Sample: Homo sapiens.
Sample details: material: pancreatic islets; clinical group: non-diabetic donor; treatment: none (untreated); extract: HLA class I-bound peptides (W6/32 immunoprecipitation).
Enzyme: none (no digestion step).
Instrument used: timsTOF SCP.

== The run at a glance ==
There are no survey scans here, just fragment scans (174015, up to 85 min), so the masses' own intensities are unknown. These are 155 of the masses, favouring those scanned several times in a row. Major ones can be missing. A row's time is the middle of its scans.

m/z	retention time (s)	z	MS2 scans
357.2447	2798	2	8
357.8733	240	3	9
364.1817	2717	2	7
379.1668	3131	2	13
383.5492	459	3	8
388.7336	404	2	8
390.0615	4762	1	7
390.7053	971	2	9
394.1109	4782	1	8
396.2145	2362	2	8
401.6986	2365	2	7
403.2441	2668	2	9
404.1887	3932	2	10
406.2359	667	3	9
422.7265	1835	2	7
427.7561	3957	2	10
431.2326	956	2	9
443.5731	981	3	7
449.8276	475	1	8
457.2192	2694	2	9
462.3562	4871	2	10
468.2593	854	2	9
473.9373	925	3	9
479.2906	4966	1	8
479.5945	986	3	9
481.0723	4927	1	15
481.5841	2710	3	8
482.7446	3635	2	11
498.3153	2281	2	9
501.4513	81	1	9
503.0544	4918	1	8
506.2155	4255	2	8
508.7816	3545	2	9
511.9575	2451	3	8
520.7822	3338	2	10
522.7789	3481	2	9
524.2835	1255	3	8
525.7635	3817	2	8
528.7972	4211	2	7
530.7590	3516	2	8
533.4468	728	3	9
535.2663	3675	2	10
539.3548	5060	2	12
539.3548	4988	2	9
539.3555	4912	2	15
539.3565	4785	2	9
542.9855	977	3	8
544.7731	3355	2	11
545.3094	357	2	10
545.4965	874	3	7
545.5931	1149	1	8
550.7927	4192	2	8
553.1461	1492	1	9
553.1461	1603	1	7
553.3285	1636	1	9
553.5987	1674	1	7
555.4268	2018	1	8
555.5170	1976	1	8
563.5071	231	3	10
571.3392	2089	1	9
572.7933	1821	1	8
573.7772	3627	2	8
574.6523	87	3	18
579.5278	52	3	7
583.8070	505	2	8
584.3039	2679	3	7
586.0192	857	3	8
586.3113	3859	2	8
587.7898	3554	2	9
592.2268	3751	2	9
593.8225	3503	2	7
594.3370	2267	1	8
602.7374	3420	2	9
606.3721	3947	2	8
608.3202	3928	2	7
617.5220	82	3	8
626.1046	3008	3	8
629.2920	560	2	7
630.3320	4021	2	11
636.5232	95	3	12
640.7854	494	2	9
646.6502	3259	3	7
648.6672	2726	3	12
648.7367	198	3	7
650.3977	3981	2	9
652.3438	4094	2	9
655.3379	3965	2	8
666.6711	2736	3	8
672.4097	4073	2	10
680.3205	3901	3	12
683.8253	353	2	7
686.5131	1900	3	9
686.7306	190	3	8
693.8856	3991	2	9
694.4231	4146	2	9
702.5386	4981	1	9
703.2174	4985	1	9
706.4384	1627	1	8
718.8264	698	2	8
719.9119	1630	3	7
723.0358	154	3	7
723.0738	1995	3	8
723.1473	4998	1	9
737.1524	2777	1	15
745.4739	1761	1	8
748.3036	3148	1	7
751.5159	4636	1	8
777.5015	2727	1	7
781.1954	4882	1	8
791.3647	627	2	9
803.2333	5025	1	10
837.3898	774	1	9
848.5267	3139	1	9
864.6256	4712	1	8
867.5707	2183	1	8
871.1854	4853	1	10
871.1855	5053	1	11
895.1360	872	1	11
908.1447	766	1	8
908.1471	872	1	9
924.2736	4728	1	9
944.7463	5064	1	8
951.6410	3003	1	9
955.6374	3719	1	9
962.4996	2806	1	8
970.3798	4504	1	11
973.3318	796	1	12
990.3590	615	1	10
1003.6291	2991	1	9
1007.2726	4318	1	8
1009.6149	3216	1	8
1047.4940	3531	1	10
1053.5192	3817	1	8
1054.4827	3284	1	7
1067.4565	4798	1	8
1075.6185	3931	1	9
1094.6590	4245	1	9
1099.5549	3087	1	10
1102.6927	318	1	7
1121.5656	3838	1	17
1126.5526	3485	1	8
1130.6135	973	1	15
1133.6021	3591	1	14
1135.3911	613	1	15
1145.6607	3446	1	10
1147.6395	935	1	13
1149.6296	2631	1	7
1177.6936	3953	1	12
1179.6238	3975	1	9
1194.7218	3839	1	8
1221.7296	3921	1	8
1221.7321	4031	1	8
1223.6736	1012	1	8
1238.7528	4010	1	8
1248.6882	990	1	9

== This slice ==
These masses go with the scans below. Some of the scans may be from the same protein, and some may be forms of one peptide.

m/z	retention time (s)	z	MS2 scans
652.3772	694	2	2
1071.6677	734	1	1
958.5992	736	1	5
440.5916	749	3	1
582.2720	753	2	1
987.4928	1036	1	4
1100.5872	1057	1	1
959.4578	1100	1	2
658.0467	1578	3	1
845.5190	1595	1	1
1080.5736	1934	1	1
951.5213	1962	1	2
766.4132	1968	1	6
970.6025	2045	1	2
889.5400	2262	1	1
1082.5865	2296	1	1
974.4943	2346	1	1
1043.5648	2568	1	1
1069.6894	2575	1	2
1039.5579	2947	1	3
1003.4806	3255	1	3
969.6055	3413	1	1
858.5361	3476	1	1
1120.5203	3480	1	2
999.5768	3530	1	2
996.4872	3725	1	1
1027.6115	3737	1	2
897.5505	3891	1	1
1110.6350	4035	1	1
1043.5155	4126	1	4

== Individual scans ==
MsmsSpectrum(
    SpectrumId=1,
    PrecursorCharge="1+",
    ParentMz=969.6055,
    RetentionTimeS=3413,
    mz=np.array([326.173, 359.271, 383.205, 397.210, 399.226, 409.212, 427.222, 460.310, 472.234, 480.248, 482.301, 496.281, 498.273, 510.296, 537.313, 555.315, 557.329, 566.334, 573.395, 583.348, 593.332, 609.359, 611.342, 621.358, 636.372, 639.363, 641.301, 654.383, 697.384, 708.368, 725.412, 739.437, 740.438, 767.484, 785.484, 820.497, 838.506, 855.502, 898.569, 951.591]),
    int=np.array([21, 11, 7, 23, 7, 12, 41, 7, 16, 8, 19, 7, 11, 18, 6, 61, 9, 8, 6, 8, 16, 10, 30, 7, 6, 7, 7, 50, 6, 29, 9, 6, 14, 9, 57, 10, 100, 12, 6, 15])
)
Top candidate: ALPDLTKVI, probability 0.99
What each peak is: 326.17 = internal-LPD; 359.27 = y3; 397.21 = b4; 427.22 = internal-PDLT; 460.31 = y4; 482.30 = a5; 510.30 = b5; 555.32 = internal-PDLTK; 573.40 = y5; 583.35 = a6; 593.33 = b6-H2O; 611.34 = b6; 654.38 = internal-PDLTKV; 739.44 = b7; 767.48 = y7-H2O; 785.48 = y7; 820.50 = b8-H2O; 838.51 = b8; 898.57 = y8; 951.59 = parent-H2O

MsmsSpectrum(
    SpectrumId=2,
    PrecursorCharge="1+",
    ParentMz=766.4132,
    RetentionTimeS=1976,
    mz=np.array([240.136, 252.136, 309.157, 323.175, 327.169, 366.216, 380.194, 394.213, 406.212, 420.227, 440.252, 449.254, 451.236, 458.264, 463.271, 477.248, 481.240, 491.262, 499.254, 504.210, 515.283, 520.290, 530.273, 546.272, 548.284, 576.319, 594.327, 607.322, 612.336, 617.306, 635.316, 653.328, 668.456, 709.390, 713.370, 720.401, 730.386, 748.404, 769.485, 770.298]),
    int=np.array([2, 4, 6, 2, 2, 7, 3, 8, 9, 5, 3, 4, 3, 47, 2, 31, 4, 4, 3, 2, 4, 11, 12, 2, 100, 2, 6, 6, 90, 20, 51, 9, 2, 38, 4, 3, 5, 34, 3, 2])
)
Top candidate: GPPGPAASL, probability 0.99
What each peak is: 240.14 = internal-PAA; 252.14 = b3; 309.16 = b4; 323.18 = internal-PGPA; 327.17 = internal-PAAS; 394.21 = internal-PGPAA; 406.21 = b5; 420.23 = internal-PPGPA; 440.25 = y5-H2O; 449.25 = a6; 458.26 = y5; 477.25 = b6; 481.24 = internal-PGPAAS; 491.26 = internal-PPGPAA; 515.28 = y6; 520.29 = a7; 530.27 = b7-H2O; 548.28 = b7; 594.33 = y7-H2O; 607.32 = a8; 612.34 = y7; 617.31 = b8-H2O; 635.32 = b8; 709.39 = y8; 748.40 = parent-H2O

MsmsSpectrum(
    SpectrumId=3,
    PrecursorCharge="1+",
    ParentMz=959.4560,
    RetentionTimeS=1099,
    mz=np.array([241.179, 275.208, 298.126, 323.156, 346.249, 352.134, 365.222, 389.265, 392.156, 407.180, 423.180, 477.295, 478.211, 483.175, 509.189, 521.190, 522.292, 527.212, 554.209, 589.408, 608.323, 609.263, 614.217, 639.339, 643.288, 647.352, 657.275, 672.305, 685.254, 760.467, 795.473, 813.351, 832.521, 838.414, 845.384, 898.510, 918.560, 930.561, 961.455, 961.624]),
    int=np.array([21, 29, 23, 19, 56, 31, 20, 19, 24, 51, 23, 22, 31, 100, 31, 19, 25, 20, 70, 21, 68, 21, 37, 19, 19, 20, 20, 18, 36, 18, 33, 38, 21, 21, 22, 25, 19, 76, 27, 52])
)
Top candidate: MGYMMAKK, probability 0.99
What each peak is: 275.21 = y2; 346.25 = y3; 352.13 = b3; 483.18 = b4; 608.32 = y5; 614.22 = b5; 685.25 = b6; 813.35 = b7

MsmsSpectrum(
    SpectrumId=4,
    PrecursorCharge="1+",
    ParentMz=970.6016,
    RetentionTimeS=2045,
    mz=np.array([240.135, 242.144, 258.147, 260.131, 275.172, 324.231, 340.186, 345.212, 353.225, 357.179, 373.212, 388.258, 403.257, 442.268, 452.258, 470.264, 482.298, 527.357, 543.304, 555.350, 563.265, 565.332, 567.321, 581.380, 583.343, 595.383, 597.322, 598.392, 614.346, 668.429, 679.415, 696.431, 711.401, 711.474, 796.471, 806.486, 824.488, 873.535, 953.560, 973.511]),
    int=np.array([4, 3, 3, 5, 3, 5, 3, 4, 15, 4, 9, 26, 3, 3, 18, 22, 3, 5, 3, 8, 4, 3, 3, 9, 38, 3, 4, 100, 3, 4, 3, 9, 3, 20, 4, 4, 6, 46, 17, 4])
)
Top candidate: TSALPIIQK, probability 0.99
What each peak is: 260.13 = b3; 275.17 = y2; 324.23 = internal-LPI; 345.21 = a4; 373.21 = b4; 388.26 = y3; 442.27 = a5; 452.26 = b5-H2O; 470.26 = b5; 555.35 = a6; 565.33 = b6-H2O; 581.38 = y5-NH3; 583.34 = b6; 598.39 = y5; 668.43 = a7; 696.43 = b7; 711.47 = y6; 806.49 = b8-H2O; 824.49 = b8; 953.56 = parent-NH3

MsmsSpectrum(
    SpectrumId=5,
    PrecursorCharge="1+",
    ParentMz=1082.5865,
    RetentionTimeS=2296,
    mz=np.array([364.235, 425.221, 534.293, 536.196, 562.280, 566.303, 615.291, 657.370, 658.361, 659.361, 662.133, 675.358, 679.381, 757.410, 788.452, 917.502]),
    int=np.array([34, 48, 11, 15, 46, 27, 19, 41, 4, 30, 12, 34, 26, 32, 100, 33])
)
Top candidate: HSTVHLIEF, probability 0.90
What each peak is: 364.24 = internal-HLI; 425.22 = b4; 534.29 = a5; 562.28 = b5; 657.37 = b6-H2O; 658.36 = y5; 675.36 = b6; 788.45 = b7; 917.50 = b8

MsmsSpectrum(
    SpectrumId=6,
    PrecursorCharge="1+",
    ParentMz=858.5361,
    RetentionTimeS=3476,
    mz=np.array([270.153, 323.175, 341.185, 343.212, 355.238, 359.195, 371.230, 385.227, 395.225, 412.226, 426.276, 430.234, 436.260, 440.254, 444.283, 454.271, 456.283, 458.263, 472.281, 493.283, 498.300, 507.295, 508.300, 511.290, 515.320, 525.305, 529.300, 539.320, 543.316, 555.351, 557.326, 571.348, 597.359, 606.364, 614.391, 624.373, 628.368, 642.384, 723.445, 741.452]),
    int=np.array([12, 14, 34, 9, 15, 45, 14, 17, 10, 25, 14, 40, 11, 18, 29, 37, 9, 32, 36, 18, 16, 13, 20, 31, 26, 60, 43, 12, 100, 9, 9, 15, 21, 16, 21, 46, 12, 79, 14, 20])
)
Top candidate: ALSSLAVVV, probability 0.98
What each peak is: 341.19 = b4-H2O; 359.20 = b4; 371.23 = internal-SLAV; 444.28 = a5; 454.27 = b5-H2O; 472.28 = b5; 515.32 = a6; 525.31 = b6-H2O; 543.32 = b6; 614.39 = a7; 624.37 = b7-H2O; 642.38 = b7; 723.45 = b8-H2O; 741.45 = b8

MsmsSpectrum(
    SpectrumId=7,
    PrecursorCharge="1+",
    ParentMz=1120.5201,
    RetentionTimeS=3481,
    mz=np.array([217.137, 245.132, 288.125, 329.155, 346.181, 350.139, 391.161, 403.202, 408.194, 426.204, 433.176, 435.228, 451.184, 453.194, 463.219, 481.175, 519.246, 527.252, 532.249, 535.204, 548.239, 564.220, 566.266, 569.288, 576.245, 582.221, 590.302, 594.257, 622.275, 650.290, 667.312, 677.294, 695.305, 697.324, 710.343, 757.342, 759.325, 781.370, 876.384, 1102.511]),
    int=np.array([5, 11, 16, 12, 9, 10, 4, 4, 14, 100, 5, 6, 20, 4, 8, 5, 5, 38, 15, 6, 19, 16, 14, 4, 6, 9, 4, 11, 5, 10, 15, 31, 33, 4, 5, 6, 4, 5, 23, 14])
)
Top candidate: MLYGETPFY, probability 0.99
What each peak is: 217.14 = a2; 245.13 = b2; 288.13 = internal-GET; 329.16 = y2; 346.18 = internal-TPF; 350.14 = internal-YGE; 408.19 = b3; 426.20 = y3; 451.18 = internal-YGET; 463.22 = internal-LYGE; 527.25 = y4; 566.27 = a5; 576.25 = b5-H2O; 594.26 = b5; 667.31 = a6; 677.29 = b6-H2O; 695.31 = b6; 876.38 = y7; 1102.51 = parent-H2O

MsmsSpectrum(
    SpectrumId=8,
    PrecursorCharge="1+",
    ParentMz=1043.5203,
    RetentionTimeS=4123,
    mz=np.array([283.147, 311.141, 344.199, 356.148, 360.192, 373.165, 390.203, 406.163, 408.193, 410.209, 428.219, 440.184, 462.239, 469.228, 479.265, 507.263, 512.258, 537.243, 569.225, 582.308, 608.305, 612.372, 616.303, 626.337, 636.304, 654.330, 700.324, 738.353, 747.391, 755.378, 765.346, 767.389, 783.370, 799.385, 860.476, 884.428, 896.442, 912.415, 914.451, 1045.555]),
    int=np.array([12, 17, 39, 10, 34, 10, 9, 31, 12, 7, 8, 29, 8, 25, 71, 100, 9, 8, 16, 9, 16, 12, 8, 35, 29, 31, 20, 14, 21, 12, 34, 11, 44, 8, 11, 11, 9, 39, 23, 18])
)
Top candidate: FPVYFEEL, probability 0.99
What each peak is: 283.15 = internal-YF-CO; 311.14 = internal-YF; 344.20 = b3; 360.19 = internal-PVY; 406.16 = internal-FEE; 410.21 = internal-VYF; 440.18 = internal-YFE; 479.27 = a4; 507.26 = b4; 569.23 = internal-YFEE; 626.34 = a5; 636.30 = b5-H2O; 654.33 = b5; 700.32 = y5; 755.38 = a6; 765.35 = b6-H2O; 783.37 = b6; 799.39 = y6; 884.43 = a7; 896.44 = y7; 912.42 = b7

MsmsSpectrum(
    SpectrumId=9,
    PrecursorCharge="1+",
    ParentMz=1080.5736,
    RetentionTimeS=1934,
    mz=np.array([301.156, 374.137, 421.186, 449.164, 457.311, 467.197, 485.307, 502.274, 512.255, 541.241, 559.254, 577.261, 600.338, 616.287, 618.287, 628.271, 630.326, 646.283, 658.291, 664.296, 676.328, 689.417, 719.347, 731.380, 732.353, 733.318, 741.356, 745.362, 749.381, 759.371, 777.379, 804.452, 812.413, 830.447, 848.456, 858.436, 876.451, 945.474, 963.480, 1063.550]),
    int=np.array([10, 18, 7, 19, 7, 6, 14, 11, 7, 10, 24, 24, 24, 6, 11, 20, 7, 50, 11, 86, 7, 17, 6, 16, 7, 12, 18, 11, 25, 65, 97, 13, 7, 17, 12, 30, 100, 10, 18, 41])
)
Top candidate: EFDGKSLVSV, probability 0.99
What each peak is: 301.16 = internal-DGK; 449.16 = b4; 559.25 = b5-H2O; 577.26 = b5; 646.28 = b6-H2O; 664.30 = b6; 689.42 = y7; 749.38 = a7; 759.37 = b7-H2O; 777.38 = b7; 804.45 = y8; 848.46 = a8; 858.44 = b8-H2O; 876.45 = b8; 945.47 = b9-H2O; 963.48 = b9; 1063.55 = parent-NH3

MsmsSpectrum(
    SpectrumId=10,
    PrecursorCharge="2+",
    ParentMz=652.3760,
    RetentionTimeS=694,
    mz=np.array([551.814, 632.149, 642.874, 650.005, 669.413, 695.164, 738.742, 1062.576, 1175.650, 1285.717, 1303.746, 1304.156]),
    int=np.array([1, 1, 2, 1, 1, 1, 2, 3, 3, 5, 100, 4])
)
Top candidate: KLLNEAKMTQK, probability 0.90
What each peak is: 669.41 = b6; 1062.58 = y9; 1175.65 = y10; 1303.75 = parent

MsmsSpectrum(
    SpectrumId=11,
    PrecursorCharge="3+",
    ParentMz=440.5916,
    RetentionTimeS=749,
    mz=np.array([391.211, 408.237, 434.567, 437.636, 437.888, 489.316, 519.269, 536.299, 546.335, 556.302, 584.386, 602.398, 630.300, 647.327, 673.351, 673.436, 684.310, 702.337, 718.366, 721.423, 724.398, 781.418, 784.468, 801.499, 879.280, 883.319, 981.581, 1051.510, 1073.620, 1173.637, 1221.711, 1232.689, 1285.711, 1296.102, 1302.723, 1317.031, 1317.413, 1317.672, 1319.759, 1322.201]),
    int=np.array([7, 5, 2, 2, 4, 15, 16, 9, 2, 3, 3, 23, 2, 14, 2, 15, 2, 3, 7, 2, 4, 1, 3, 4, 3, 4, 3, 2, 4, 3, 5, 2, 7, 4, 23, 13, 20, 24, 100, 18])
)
Top candidate: RAYQQALSRVK, probability 0.99
What each peak is: 391.21 = b3; 489.32 = y4; 519.27 = b4; 584.39 = y5-H2O; 602.40 = y5; 630.30 = b5-NH3; 647.33 = b5; 673.44 = y6; 718.37 = b6; 784.47 = y7-NH3; 801.50 = y7; 1173.64 = b10; 1319.76 = parent

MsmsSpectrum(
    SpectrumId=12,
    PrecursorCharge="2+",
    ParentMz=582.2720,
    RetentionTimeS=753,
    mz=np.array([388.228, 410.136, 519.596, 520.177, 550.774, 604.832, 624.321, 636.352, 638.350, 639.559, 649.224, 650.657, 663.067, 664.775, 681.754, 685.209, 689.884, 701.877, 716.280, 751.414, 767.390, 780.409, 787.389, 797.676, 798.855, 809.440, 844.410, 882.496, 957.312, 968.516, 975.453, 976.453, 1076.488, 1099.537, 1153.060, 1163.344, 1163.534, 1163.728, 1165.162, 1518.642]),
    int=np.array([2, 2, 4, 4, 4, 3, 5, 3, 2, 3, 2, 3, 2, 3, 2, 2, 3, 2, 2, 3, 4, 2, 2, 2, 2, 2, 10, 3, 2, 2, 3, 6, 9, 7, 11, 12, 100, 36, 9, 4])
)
Top candidate: STMGYMM[Oxidation]AKK, probability 0.50 / STMGYM[Oxidation]MAKK, probability 0.40
The peaks do not settle the modification site.
What each peak is, assuming the first: 624.32 = y5; 780.41 = y7-CH4SO; 787.39 = y6; 844.41 = y7; 975.45 = y8; 1076.49 = y9; 1163.53 = parent

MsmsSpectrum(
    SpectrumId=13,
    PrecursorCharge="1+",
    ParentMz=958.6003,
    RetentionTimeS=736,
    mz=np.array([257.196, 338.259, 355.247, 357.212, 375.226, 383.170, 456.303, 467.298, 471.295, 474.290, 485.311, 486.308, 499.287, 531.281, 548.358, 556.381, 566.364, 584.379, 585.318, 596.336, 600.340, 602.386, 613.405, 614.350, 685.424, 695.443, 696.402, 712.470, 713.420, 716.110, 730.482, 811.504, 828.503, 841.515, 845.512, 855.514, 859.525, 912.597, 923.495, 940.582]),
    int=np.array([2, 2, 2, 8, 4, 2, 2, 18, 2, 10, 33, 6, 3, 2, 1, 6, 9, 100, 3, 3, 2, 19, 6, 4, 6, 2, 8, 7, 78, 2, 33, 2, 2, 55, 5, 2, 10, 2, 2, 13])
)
Top candidate: LDKKVEKV, probability 0.99
What each peak is: 257.20 = internal-KK; 357.21 = b3; 375.23 = y3; 467.30 = b4-H2O; 471.30 = internal-DKKV; 474.29 = y4; 485.31 = b4; 486.31 = b4 iso1; 556.38 = a5; 566.36 = b5-H2O; 584.38 = b5; 602.39 = y5; 685.42 = a6; 696.40 = b6-NH3; 712.47 = y6-H2O; 713.42 = b6; 730.48 = y6; 841.52 = b7; 845.51 = y7; 940.58 = parent-H2O

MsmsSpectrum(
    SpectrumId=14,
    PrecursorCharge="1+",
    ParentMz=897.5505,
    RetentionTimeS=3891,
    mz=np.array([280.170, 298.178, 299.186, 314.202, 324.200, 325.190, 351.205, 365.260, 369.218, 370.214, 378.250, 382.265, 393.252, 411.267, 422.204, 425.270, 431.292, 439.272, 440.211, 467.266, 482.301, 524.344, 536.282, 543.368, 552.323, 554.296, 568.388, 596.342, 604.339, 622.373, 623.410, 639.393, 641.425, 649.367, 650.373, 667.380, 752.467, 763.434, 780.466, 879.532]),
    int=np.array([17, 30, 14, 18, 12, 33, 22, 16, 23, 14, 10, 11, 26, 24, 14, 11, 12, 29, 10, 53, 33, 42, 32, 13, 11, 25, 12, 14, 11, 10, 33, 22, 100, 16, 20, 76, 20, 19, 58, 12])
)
Top candidate: GQAPLSLLV, probability 0.99
What each peak is: 280.17 = internal-PLS-H2O; 298.18 = internal-PLS; 299.19 = internal-PLS iso1; 369.22 = internal-APLS; 411.27 = internal-PLSL; 431.29 = y4; 439.27 = a5; 467.27 = b5; 524.34 = internal-PLSLL; 536.28 = b6-H2O; 554.30 = b6; 623.41 = y6-H2O; 639.39 = a7; 641.43 = y6; 649.37 = b7-H2O; 667.38 = b7; 752.47 = a8; 763.43 = b8-NH3; 780.47 = b8; 879.53 = parent-H2O

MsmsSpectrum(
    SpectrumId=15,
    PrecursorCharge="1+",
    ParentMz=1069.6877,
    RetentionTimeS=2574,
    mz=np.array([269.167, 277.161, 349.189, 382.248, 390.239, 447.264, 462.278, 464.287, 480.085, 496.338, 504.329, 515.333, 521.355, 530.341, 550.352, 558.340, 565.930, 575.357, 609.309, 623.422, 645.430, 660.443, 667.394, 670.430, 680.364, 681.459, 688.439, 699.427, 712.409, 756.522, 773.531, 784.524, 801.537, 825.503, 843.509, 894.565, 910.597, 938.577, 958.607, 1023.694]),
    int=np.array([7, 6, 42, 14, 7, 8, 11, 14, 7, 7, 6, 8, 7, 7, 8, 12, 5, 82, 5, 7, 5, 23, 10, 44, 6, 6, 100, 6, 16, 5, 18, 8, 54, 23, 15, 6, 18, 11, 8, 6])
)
Top candidate: ILYGKIIHL, probability 0.99
What each peak is: 269.17 = y2; 349.19 = internal-YGK; 382.25 = y3; 390.24 = b3; 447.26 = b4; 462.28 = internal-LYGK; 558.34 = b5-NH3; 575.36 = b5; 623.42 = y5; 660.44 = a6; 670.43 = b6-H2O; 688.44 = b6; 773.53 = a7; 784.52 = b7-NH3; 801.54 = b7; 843.51 = y7; 910.60 = a8; 938.58 = b8

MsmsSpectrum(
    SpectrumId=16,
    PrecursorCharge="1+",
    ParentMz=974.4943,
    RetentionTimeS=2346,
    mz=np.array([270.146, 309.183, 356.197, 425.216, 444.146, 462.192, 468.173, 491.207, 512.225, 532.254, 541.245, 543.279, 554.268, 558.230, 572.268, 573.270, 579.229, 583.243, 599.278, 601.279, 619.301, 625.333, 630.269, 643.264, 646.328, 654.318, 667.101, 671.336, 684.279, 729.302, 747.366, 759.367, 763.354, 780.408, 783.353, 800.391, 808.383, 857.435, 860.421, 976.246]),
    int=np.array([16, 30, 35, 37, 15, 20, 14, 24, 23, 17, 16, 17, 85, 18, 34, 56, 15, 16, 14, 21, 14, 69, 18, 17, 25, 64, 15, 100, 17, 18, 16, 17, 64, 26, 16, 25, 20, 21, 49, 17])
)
Top candidate: NLQSEVEGV, probability 0.99
What each peak is: 356.20 = b3; 425.22 = b4-H2O; 532.25 = y5; 554.27 = b5-H2O; 572.27 = b5; 601.28 = y6-H2O; 619.30 = y6; 654.32 = b6-NH3; 671.34 = b6; 747.37 = y7; 783.35 = b7-NH3; 800.39 = b7; 857.44 = b8; 860.42 = y8

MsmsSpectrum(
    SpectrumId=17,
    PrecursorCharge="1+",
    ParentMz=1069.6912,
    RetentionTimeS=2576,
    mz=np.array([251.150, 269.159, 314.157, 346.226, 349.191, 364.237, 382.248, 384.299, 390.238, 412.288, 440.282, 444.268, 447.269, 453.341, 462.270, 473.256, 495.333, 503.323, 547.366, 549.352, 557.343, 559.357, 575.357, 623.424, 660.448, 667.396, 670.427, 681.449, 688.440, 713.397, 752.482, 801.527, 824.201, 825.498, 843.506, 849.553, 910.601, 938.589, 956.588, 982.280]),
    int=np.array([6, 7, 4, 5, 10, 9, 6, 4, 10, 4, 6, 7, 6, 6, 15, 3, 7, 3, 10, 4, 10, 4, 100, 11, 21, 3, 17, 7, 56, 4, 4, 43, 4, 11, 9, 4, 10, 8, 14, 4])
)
The same precursor as scan 15 and at about the same time. The peaks in common include that scan's b5, b6, b7, b8, y2, y3, y5 and y7.
Top candidate: ILYGKIIHL, probability 0.99
What each peak is: 251.15 = y2-H2O; 269.16 = y2; 349.19 = internal-YGK; 364.24 = y3-H2O; 382.25 = y3; 390.24 = b3; 412.29 = internal-GKII; 447.27 = b4; 462.27 = internal-LYGK; 495.33 = y4; 547.37 = a5; 557.34 = b5-H2O; 575.36 = b5; 623.42 = y5; 660.45 = a6; 670.43 = b6-H2O; 688.44 = b6; 801.53 = b7; 843.51 = y7; 910.60 = a8; 938.59 = b8; 956.59 = y8

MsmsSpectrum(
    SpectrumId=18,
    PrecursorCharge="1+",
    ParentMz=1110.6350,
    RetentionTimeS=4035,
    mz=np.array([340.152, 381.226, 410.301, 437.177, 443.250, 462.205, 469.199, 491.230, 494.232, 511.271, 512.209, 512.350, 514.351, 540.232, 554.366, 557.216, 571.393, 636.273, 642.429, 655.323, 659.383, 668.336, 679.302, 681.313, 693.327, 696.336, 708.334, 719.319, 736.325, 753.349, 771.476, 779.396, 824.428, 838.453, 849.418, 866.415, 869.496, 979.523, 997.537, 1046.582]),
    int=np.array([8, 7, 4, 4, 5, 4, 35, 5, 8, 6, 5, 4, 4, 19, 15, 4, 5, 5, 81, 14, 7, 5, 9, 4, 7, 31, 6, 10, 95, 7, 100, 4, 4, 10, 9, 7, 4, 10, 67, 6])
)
Top candidate: [Gln->pyro-Glu]-QLDEARGLLL, probability 0.99
What each peak is: 340.15 = b3; 469.20 = b4; 540.23 = b5; 554.37 = y5-NH3; 571.39 = y5; 642.43 = y6; 668.34 = a6; 679.30 = b6-NH3; 696.34 = b6; 736.33 = b7-NH3; 753.35 = b7; 771.48 = y7; 849.42 = b8-NH3; 979.52 = b9

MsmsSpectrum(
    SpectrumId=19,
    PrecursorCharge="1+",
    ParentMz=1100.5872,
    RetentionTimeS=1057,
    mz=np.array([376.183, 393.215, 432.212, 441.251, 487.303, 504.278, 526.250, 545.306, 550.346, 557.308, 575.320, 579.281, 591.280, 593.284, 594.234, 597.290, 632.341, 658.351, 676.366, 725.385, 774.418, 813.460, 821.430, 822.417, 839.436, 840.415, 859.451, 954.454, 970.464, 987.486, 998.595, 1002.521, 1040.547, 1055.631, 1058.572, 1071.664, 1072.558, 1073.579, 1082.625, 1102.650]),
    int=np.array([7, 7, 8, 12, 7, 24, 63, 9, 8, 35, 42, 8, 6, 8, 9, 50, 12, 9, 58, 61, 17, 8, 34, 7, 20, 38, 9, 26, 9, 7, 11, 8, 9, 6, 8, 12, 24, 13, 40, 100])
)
Top candidate: LFDKATYDK, probability 0.90
What each peak is: 376.18 = b3; 504.28 = b4; 526.25 = y4; 557.31 = b5-H2O; 575.32 = b5; 579.28 = y5-H2O; 597.29 = y5; 658.35 = b6-H2O; 676.37 = b6; 725.39 = y6; 821.43 = b7-H2O; 822.42 = b7-NH3; 839.44 = b7; 840.42 = y7; 954.45 = b8; 970.46 = y8-NH3; 987.49 = y8

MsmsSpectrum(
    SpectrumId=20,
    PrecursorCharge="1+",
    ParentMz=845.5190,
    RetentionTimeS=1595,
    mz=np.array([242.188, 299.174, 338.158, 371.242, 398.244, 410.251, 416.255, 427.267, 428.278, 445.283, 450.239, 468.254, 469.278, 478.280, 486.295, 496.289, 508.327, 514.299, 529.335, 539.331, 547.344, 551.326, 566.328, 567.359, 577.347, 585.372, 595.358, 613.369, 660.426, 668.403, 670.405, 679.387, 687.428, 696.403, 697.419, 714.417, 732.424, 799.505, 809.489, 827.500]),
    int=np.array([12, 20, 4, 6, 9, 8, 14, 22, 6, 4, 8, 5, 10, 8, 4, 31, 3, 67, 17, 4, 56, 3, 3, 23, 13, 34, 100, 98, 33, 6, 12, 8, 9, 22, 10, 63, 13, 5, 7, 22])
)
Top candidate: GQLKSVTI, probability 0.98
What each peak is: 242.19 = internal-LK; 299.17 = b3; 416.26 = internal-KSVT; 427.27 = b4; 428.28 = b4 iso1; 496.29 = b5-H2O; 514.30 = b5; 529.34 = y5-H2O; 547.34 = y5; 585.37 = a6; 595.36 = b6-H2O; 613.37 = b6; 660.43 = y6; 696.40 = b7-H2O; 714.42 = b7; 827.50 = parent-H2O

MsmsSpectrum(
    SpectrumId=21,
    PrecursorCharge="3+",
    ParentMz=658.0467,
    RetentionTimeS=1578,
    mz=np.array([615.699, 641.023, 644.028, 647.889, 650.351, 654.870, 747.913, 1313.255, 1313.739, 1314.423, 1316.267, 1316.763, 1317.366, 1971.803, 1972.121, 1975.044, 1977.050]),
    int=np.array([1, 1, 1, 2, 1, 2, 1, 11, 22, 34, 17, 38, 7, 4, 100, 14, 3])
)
Top candidate: unidentified

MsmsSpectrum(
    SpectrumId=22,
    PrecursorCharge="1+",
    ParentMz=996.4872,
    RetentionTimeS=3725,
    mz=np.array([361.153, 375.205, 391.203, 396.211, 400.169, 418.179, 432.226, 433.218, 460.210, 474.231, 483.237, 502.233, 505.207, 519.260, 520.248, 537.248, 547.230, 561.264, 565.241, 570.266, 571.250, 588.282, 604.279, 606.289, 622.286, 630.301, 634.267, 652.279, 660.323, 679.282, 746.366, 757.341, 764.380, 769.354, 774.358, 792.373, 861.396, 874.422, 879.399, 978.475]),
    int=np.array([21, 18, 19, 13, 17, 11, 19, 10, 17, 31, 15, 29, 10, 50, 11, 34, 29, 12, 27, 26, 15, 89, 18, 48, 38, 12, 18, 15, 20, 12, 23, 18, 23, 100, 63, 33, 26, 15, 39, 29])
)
Top candidate: NIFGSSWSV, probability 0.99
What each peak is: 361.15 = internal-SSW; 375.21 = b3; 391.20 = y3; 418.18 = internal-GSSW; 432.23 = b4; 502.23 = b5-NH3; 519.26 = b5; 588.28 = b6-H2O; 604.28 = y6-H2O; 606.29 = b6; 622.29 = y6; 764.38 = a7; 769.35 = y7; 774.36 = b7-H2O; 792.37 = b7; 861.40 = b8-H2O; 879.40 = b8; 978.48 = parent-H2O

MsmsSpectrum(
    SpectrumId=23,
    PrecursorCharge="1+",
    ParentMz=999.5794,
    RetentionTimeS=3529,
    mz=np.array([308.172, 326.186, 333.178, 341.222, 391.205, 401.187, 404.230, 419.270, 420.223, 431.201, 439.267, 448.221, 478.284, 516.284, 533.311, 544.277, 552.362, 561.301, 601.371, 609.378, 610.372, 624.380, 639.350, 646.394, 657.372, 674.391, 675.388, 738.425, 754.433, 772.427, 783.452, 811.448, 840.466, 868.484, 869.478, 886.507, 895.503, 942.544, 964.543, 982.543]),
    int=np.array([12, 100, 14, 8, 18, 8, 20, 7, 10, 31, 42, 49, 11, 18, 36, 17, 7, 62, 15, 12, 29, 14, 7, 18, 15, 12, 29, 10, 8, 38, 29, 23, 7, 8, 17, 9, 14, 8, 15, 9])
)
Top candidate: NLYGLLHGL, probability 0.99
What each peak is: 308.17 = y3-H2O; 326.19 = y3; 391.21 = b3; 420.22 = a4; 431.20 = b4-NH3; 439.27 = y4; 448.22 = b4; 533.31 = a5; 544.28 = b5-NH3; 552.36 = y5; 561.30 = b5; 609.38 = y6; 646.39 = a6; 657.37 = b6-NH3; 674.39 = b6; 772.43 = y7; 783.45 = a7; 811.45 = b7; 840.47 = a8; 868.48 = b8; 982.54 = parent-NH3

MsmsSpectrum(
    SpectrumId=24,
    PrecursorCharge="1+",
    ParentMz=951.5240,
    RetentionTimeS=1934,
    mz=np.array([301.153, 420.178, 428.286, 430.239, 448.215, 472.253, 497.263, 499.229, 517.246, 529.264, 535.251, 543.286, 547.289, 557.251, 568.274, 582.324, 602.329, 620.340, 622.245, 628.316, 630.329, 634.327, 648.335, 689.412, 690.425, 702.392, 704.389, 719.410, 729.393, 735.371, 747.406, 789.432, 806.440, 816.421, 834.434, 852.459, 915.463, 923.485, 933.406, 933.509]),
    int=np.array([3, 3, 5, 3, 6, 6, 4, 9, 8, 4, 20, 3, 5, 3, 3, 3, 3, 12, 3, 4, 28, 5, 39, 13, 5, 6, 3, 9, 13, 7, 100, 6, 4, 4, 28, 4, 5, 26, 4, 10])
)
Against scan 9, the neutral mass is about 129.05 Da lighter. Shared peaks include scan 9's y7. Moved by the same mass: scan 9's b5 to 448.22 (b4 here), b6 to 535.25 (b5 here), b7 to 648.34 (b6 here), b8 to 747.41 (b7 here), b9 to 834.43 (b8 here).
Top candidate: FDGKSLVSV, probability 0.98
What each peak is: 301.15 = internal-DGK; 428.29 = internal-KSLV; 448.22 = b4; 517.25 = b5-H2O; 535.25 = b5; 620.34 = a6; 630.33 = b6-H2O; 648.34 = b6; 689.41 = y7; 690.43 = y7 iso1; 719.41 = a7; 729.39 = b7-H2O; 747.41 = b7; 806.44 = a8; 816.42 = b8-H2O; 834.43 = b8; 933.51 = parent-H2O

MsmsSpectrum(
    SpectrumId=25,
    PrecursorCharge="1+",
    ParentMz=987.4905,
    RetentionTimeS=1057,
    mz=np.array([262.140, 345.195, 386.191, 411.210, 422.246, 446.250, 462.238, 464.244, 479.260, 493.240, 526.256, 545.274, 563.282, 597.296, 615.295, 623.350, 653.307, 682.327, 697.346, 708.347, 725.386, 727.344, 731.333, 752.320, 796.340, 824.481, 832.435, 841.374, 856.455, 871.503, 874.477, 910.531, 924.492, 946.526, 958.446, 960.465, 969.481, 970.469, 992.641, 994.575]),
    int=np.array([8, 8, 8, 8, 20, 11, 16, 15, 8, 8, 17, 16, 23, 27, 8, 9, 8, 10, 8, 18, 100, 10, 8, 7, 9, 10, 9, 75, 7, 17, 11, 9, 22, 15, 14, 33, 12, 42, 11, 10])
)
Relative to scan 19, the neutral mass is about 113.10 Da lighter. The peaks in common include that scan's y4, y5 and y6. Moved by the same mass: that scan's b6 to 563.28 (b5 here), b8 to 841.37 (b7 here).
Top candidate: FDKATYDK, probability 0.99
What each peak is: 262.14 = y2; 462.24 = b4; 526.26 = y4; 545.27 = b5-H2O; 563.28 = b5; 597.30 = y5; 708.35 = b6-H2O; 725.39 = y6; 841.37 = b7; 969.48 = parent-H2O; 970.47 = parent-NH3

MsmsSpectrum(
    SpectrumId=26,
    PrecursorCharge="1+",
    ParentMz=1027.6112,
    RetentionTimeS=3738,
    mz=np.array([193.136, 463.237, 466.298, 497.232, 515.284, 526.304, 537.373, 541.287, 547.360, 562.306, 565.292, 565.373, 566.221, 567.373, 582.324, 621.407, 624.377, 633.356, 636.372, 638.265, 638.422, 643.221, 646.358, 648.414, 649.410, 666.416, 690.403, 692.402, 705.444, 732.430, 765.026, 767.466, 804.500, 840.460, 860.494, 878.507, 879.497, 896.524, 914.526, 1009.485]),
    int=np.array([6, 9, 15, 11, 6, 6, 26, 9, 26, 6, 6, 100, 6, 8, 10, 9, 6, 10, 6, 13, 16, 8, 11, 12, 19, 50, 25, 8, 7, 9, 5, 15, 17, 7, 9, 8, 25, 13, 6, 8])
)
Top candidate: [Gln->pyro-Glu]-QILKVTTEL, probability 0.99
What each peak is: 463.24 = y4; 466.30 = b4; 537.37 = a5; 547.36 = b5-H2O; 562.31 = y5; 565.37 = b5; 638.42 = a6; 648.41 = b6-H2O; 666.42 = b6; 690.40 = y6; 767.47 = b7; 878.51 = b8-H2O; 879.50 = b8-NH3; 896.52 = b8

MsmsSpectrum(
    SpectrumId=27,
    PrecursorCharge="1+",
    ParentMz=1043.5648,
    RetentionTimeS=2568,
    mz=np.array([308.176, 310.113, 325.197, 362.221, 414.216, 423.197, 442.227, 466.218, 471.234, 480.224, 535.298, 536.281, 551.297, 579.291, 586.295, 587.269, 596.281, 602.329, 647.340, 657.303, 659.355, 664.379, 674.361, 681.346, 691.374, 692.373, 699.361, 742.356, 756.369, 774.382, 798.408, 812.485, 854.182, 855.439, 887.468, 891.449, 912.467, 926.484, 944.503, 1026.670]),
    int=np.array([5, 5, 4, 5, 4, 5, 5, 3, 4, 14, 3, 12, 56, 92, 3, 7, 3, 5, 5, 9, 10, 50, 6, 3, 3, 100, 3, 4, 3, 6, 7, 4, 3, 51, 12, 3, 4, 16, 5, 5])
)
Top candidate: GVIDGHIYAV, probability 0.99
What each peak is: 308.18 = internal-GHI; 310.11 = internal-DGH; 414.22 = internal-HIY; 423.20 = internal-IDGH; 442.23 = b5; 471.23 = internal-GHIY; 551.30 = a6; 579.29 = b6; 602.33 = y5; 659.36 = y6; 664.38 = a7; 674.36 = b7-H2O; 692.37 = b7; 756.37 = y7-H2O; 774.38 = y7; 855.44 = b8; 887.47 = y8; 926.48 = b9

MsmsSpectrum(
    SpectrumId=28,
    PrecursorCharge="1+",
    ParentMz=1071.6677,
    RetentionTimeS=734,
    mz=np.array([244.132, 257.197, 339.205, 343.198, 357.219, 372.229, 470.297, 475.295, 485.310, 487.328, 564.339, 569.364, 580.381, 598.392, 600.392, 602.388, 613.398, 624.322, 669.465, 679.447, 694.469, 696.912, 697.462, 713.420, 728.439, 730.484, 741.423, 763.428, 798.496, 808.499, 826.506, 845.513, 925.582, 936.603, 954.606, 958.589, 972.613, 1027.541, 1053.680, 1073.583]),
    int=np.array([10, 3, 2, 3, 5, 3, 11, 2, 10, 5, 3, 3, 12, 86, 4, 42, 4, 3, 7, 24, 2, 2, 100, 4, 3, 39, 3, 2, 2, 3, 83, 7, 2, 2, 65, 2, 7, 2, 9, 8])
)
Compared with scan 13, this peptide measures about 113.07 Da heavier. Shared peaks include that scan's y5, y6 and y7. Moved by the same mass: that scan's b4 to 598.39 (b5 here), b5 to 697.46 (b6 here), b6 to 826.51 (b7 here).
Top candidate: ILDKKVEKV, probability 0.90
What each peak is: 244.13 = internal-DK; 257.20 = internal-KK; 357.22 = y3-H2O; 372.23 = internal-DKK; 470.30 = b4; 485.31 = internal-LDKK; 580.38 = b5-H2O; 598.39 = b5; 602.39 = y5; 669.47 = a6; 679.45 = b6-H2O; 697.46 = b6; 730.48 = y6; 808.50 = b7-H2O; 826.51 = b7; 845.51 = y7; 936.60 = b8-H2O; 954.61 = b8; 958.59 = y8; 1053.68 = parent-H2O

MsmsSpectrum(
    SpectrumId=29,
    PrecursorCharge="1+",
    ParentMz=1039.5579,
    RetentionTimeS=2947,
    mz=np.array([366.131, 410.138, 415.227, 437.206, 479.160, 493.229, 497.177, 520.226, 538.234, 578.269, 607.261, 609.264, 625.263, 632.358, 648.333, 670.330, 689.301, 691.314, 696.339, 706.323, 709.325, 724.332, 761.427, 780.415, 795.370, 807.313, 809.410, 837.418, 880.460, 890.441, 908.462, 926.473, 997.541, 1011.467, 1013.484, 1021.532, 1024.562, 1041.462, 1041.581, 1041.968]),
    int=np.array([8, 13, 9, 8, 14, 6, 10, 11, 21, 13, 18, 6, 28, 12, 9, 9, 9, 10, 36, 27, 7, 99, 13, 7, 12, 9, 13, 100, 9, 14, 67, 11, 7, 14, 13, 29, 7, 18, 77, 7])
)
Top candidate: KMYDSVLAL, probability 0.99
What each peak is: 366.13 = internal-YDS; 410.14 = internal-MYD; 497.18 = internal-MYDS; 520.23 = b4-H2O; 538.23 = b4; 607.26 = b5-H2O; 625.26 = b5; 696.34 = a6; 706.32 = b6-H2O; 724.33 = b6; 780.42 = y7; 837.42 = b7; 880.46 = a8; 890.44 = b8-H2O; 908.46 = b8; 1021.53 = parent-H2O

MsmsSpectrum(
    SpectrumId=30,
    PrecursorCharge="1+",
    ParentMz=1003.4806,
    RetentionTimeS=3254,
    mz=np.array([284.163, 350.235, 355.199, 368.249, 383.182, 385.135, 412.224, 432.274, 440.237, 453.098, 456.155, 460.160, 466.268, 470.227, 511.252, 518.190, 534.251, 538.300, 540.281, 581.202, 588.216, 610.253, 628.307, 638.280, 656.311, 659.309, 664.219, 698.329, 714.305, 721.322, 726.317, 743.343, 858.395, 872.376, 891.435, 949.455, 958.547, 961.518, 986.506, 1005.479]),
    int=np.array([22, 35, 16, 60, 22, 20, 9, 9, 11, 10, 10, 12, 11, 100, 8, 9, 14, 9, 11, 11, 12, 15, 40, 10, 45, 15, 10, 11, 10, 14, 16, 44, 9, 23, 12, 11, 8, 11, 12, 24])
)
Top candidate: SPVADWSEL, probability 0.99
What each peak is: 284.16 = b3; 355.20 = b4; 470.23 = b5; 518.19 = internal-DWSE; 534.25 = y4; 628.31 = a6; 638.28 = b6-H2O; 656.31 = b6; 743.34 = b7; 872.38 = b8

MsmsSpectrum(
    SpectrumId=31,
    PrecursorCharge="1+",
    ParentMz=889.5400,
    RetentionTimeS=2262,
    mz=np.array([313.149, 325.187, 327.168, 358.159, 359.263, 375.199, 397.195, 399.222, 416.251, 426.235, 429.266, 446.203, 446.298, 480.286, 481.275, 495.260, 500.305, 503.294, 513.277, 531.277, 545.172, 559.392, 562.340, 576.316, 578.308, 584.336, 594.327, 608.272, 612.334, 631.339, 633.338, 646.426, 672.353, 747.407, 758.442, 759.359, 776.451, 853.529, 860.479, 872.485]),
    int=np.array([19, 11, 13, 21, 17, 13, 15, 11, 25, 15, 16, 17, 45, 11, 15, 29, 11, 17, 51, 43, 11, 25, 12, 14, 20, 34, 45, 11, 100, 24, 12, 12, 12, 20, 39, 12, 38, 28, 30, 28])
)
Top candidate: GVSSLSVKI, probability 0.99
What each peak is: 313.15 = b4-H2O; 359.26 = y3; 426.24 = b5-H2O; 429.27 = y4-NH3; 446.30 = y4; 513.28 = b6-H2O; 531.28 = b6; 559.39 = y5; 612.33 = b7-H2O; 646.43 = y6; 758.44 = b8; 872.49 = parent-NH3

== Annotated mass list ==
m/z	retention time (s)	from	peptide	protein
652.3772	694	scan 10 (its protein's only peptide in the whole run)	KLLNEAKMTQK	LAMA3 (rests on one peptide)
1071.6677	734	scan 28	ILDKKVEKV	HSP90AB1 (or a close relative)
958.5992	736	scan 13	LDKKVEKV	HSP90AB1 (or a close relative)
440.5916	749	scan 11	RAYQQALSRVK	PLIN2
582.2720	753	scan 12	STMGYMM[Oxidation]AKK (site uncertain)	HSP90AB1 (or a close relative)
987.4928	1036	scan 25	FDKATYDK	RPS25
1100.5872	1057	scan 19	LFDKATYDK	RPS25
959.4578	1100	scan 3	MGYMMAKK	HSP90AB1 (or a close relative)
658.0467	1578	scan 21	not assigned	-
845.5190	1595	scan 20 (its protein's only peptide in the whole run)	GQLKSVTI	DNAJB2 (rests on one peptide)
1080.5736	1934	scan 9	EFDGKSLVSV	HSP90AB1 (or a close relative)
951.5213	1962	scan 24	FDGKSLVSV	HSP90AB1 (or a close relative)
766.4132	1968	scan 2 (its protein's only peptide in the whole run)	GPPGPAASL	GGA2 (rests on one peptide)
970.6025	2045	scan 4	TSALPIIQK	PLIN2
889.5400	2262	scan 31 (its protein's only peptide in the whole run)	GVSSLSVKI	TIPRL (rests on one peptide)
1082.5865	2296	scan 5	HSTVHLIEF	PLIN2
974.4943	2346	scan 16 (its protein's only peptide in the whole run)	NLQSEVEGV	VAMP8 (rests on one peptide)
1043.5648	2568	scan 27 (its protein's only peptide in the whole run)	GVIDGHIYAV	KEAP1 (rests on one peptide)
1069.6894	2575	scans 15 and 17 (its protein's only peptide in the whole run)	ILYGKIIHL	CHTF8 (rests on one peptide)
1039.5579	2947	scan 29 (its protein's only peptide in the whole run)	KMYDSVLAL	CLDN7 (rests on one peptide)
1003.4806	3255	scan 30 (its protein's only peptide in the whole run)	SPVADWSEL	IPPK (rests on one peptide)
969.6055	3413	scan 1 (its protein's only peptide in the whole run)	ALPDLTKVI	DNAJC3 (rests on one peptide)
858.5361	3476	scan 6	ALSSLAVVV	FOCAD
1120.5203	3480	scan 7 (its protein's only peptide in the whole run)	MLYGETPFY	CDC42BPA (or a close relative) (rests on one peptide)
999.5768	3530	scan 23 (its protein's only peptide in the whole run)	NLYGLLHGL	ARHGEF2 (rests on one peptide)
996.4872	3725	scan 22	NIFGSSWSV	ATP6V0A1 (or a close relative)
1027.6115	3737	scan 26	[Gln->pyro-Glu]-QILKVTTEL	FOCAD
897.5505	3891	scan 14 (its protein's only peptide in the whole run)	GQAPLSLLV	GC (rests on one peptide)
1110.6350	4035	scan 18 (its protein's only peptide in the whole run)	[Gln->pyro-Glu]-QLDEARGLLL	RNF40 (rests on one peptide)
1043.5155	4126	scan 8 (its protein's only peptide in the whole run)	FPVYFEEL	BBS2 (rests on one peptide)

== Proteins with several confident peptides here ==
- Scans 3, 9, 12, 13, 24 and 28: 6 peptides of Heat shock protein HSP 90-beta (HSP90AB1, P08238). These scans cover residues 527-536, 570-578 and 615-624 of its 724 residues. Each could also come from a close relative.
- Scans 4, 5 and 11: 3 peptides of Perilipin-2 (PLIN2, Q99541). These scans cover residues 63-71, 230-240 and 254-262 of its 437 residues.
- Scans 6 and 26: 2 peptides of Focadhesin (FOCAD, Q5VW36). These scans cover residues 470-478 and 963-971 of its 1801 residues.
- Scans 19 and 25: 2 peptides of Small ribosomal subunit protein eS25 (RPS25, P62851). These scans cover residues 49-57 of its 125 residues.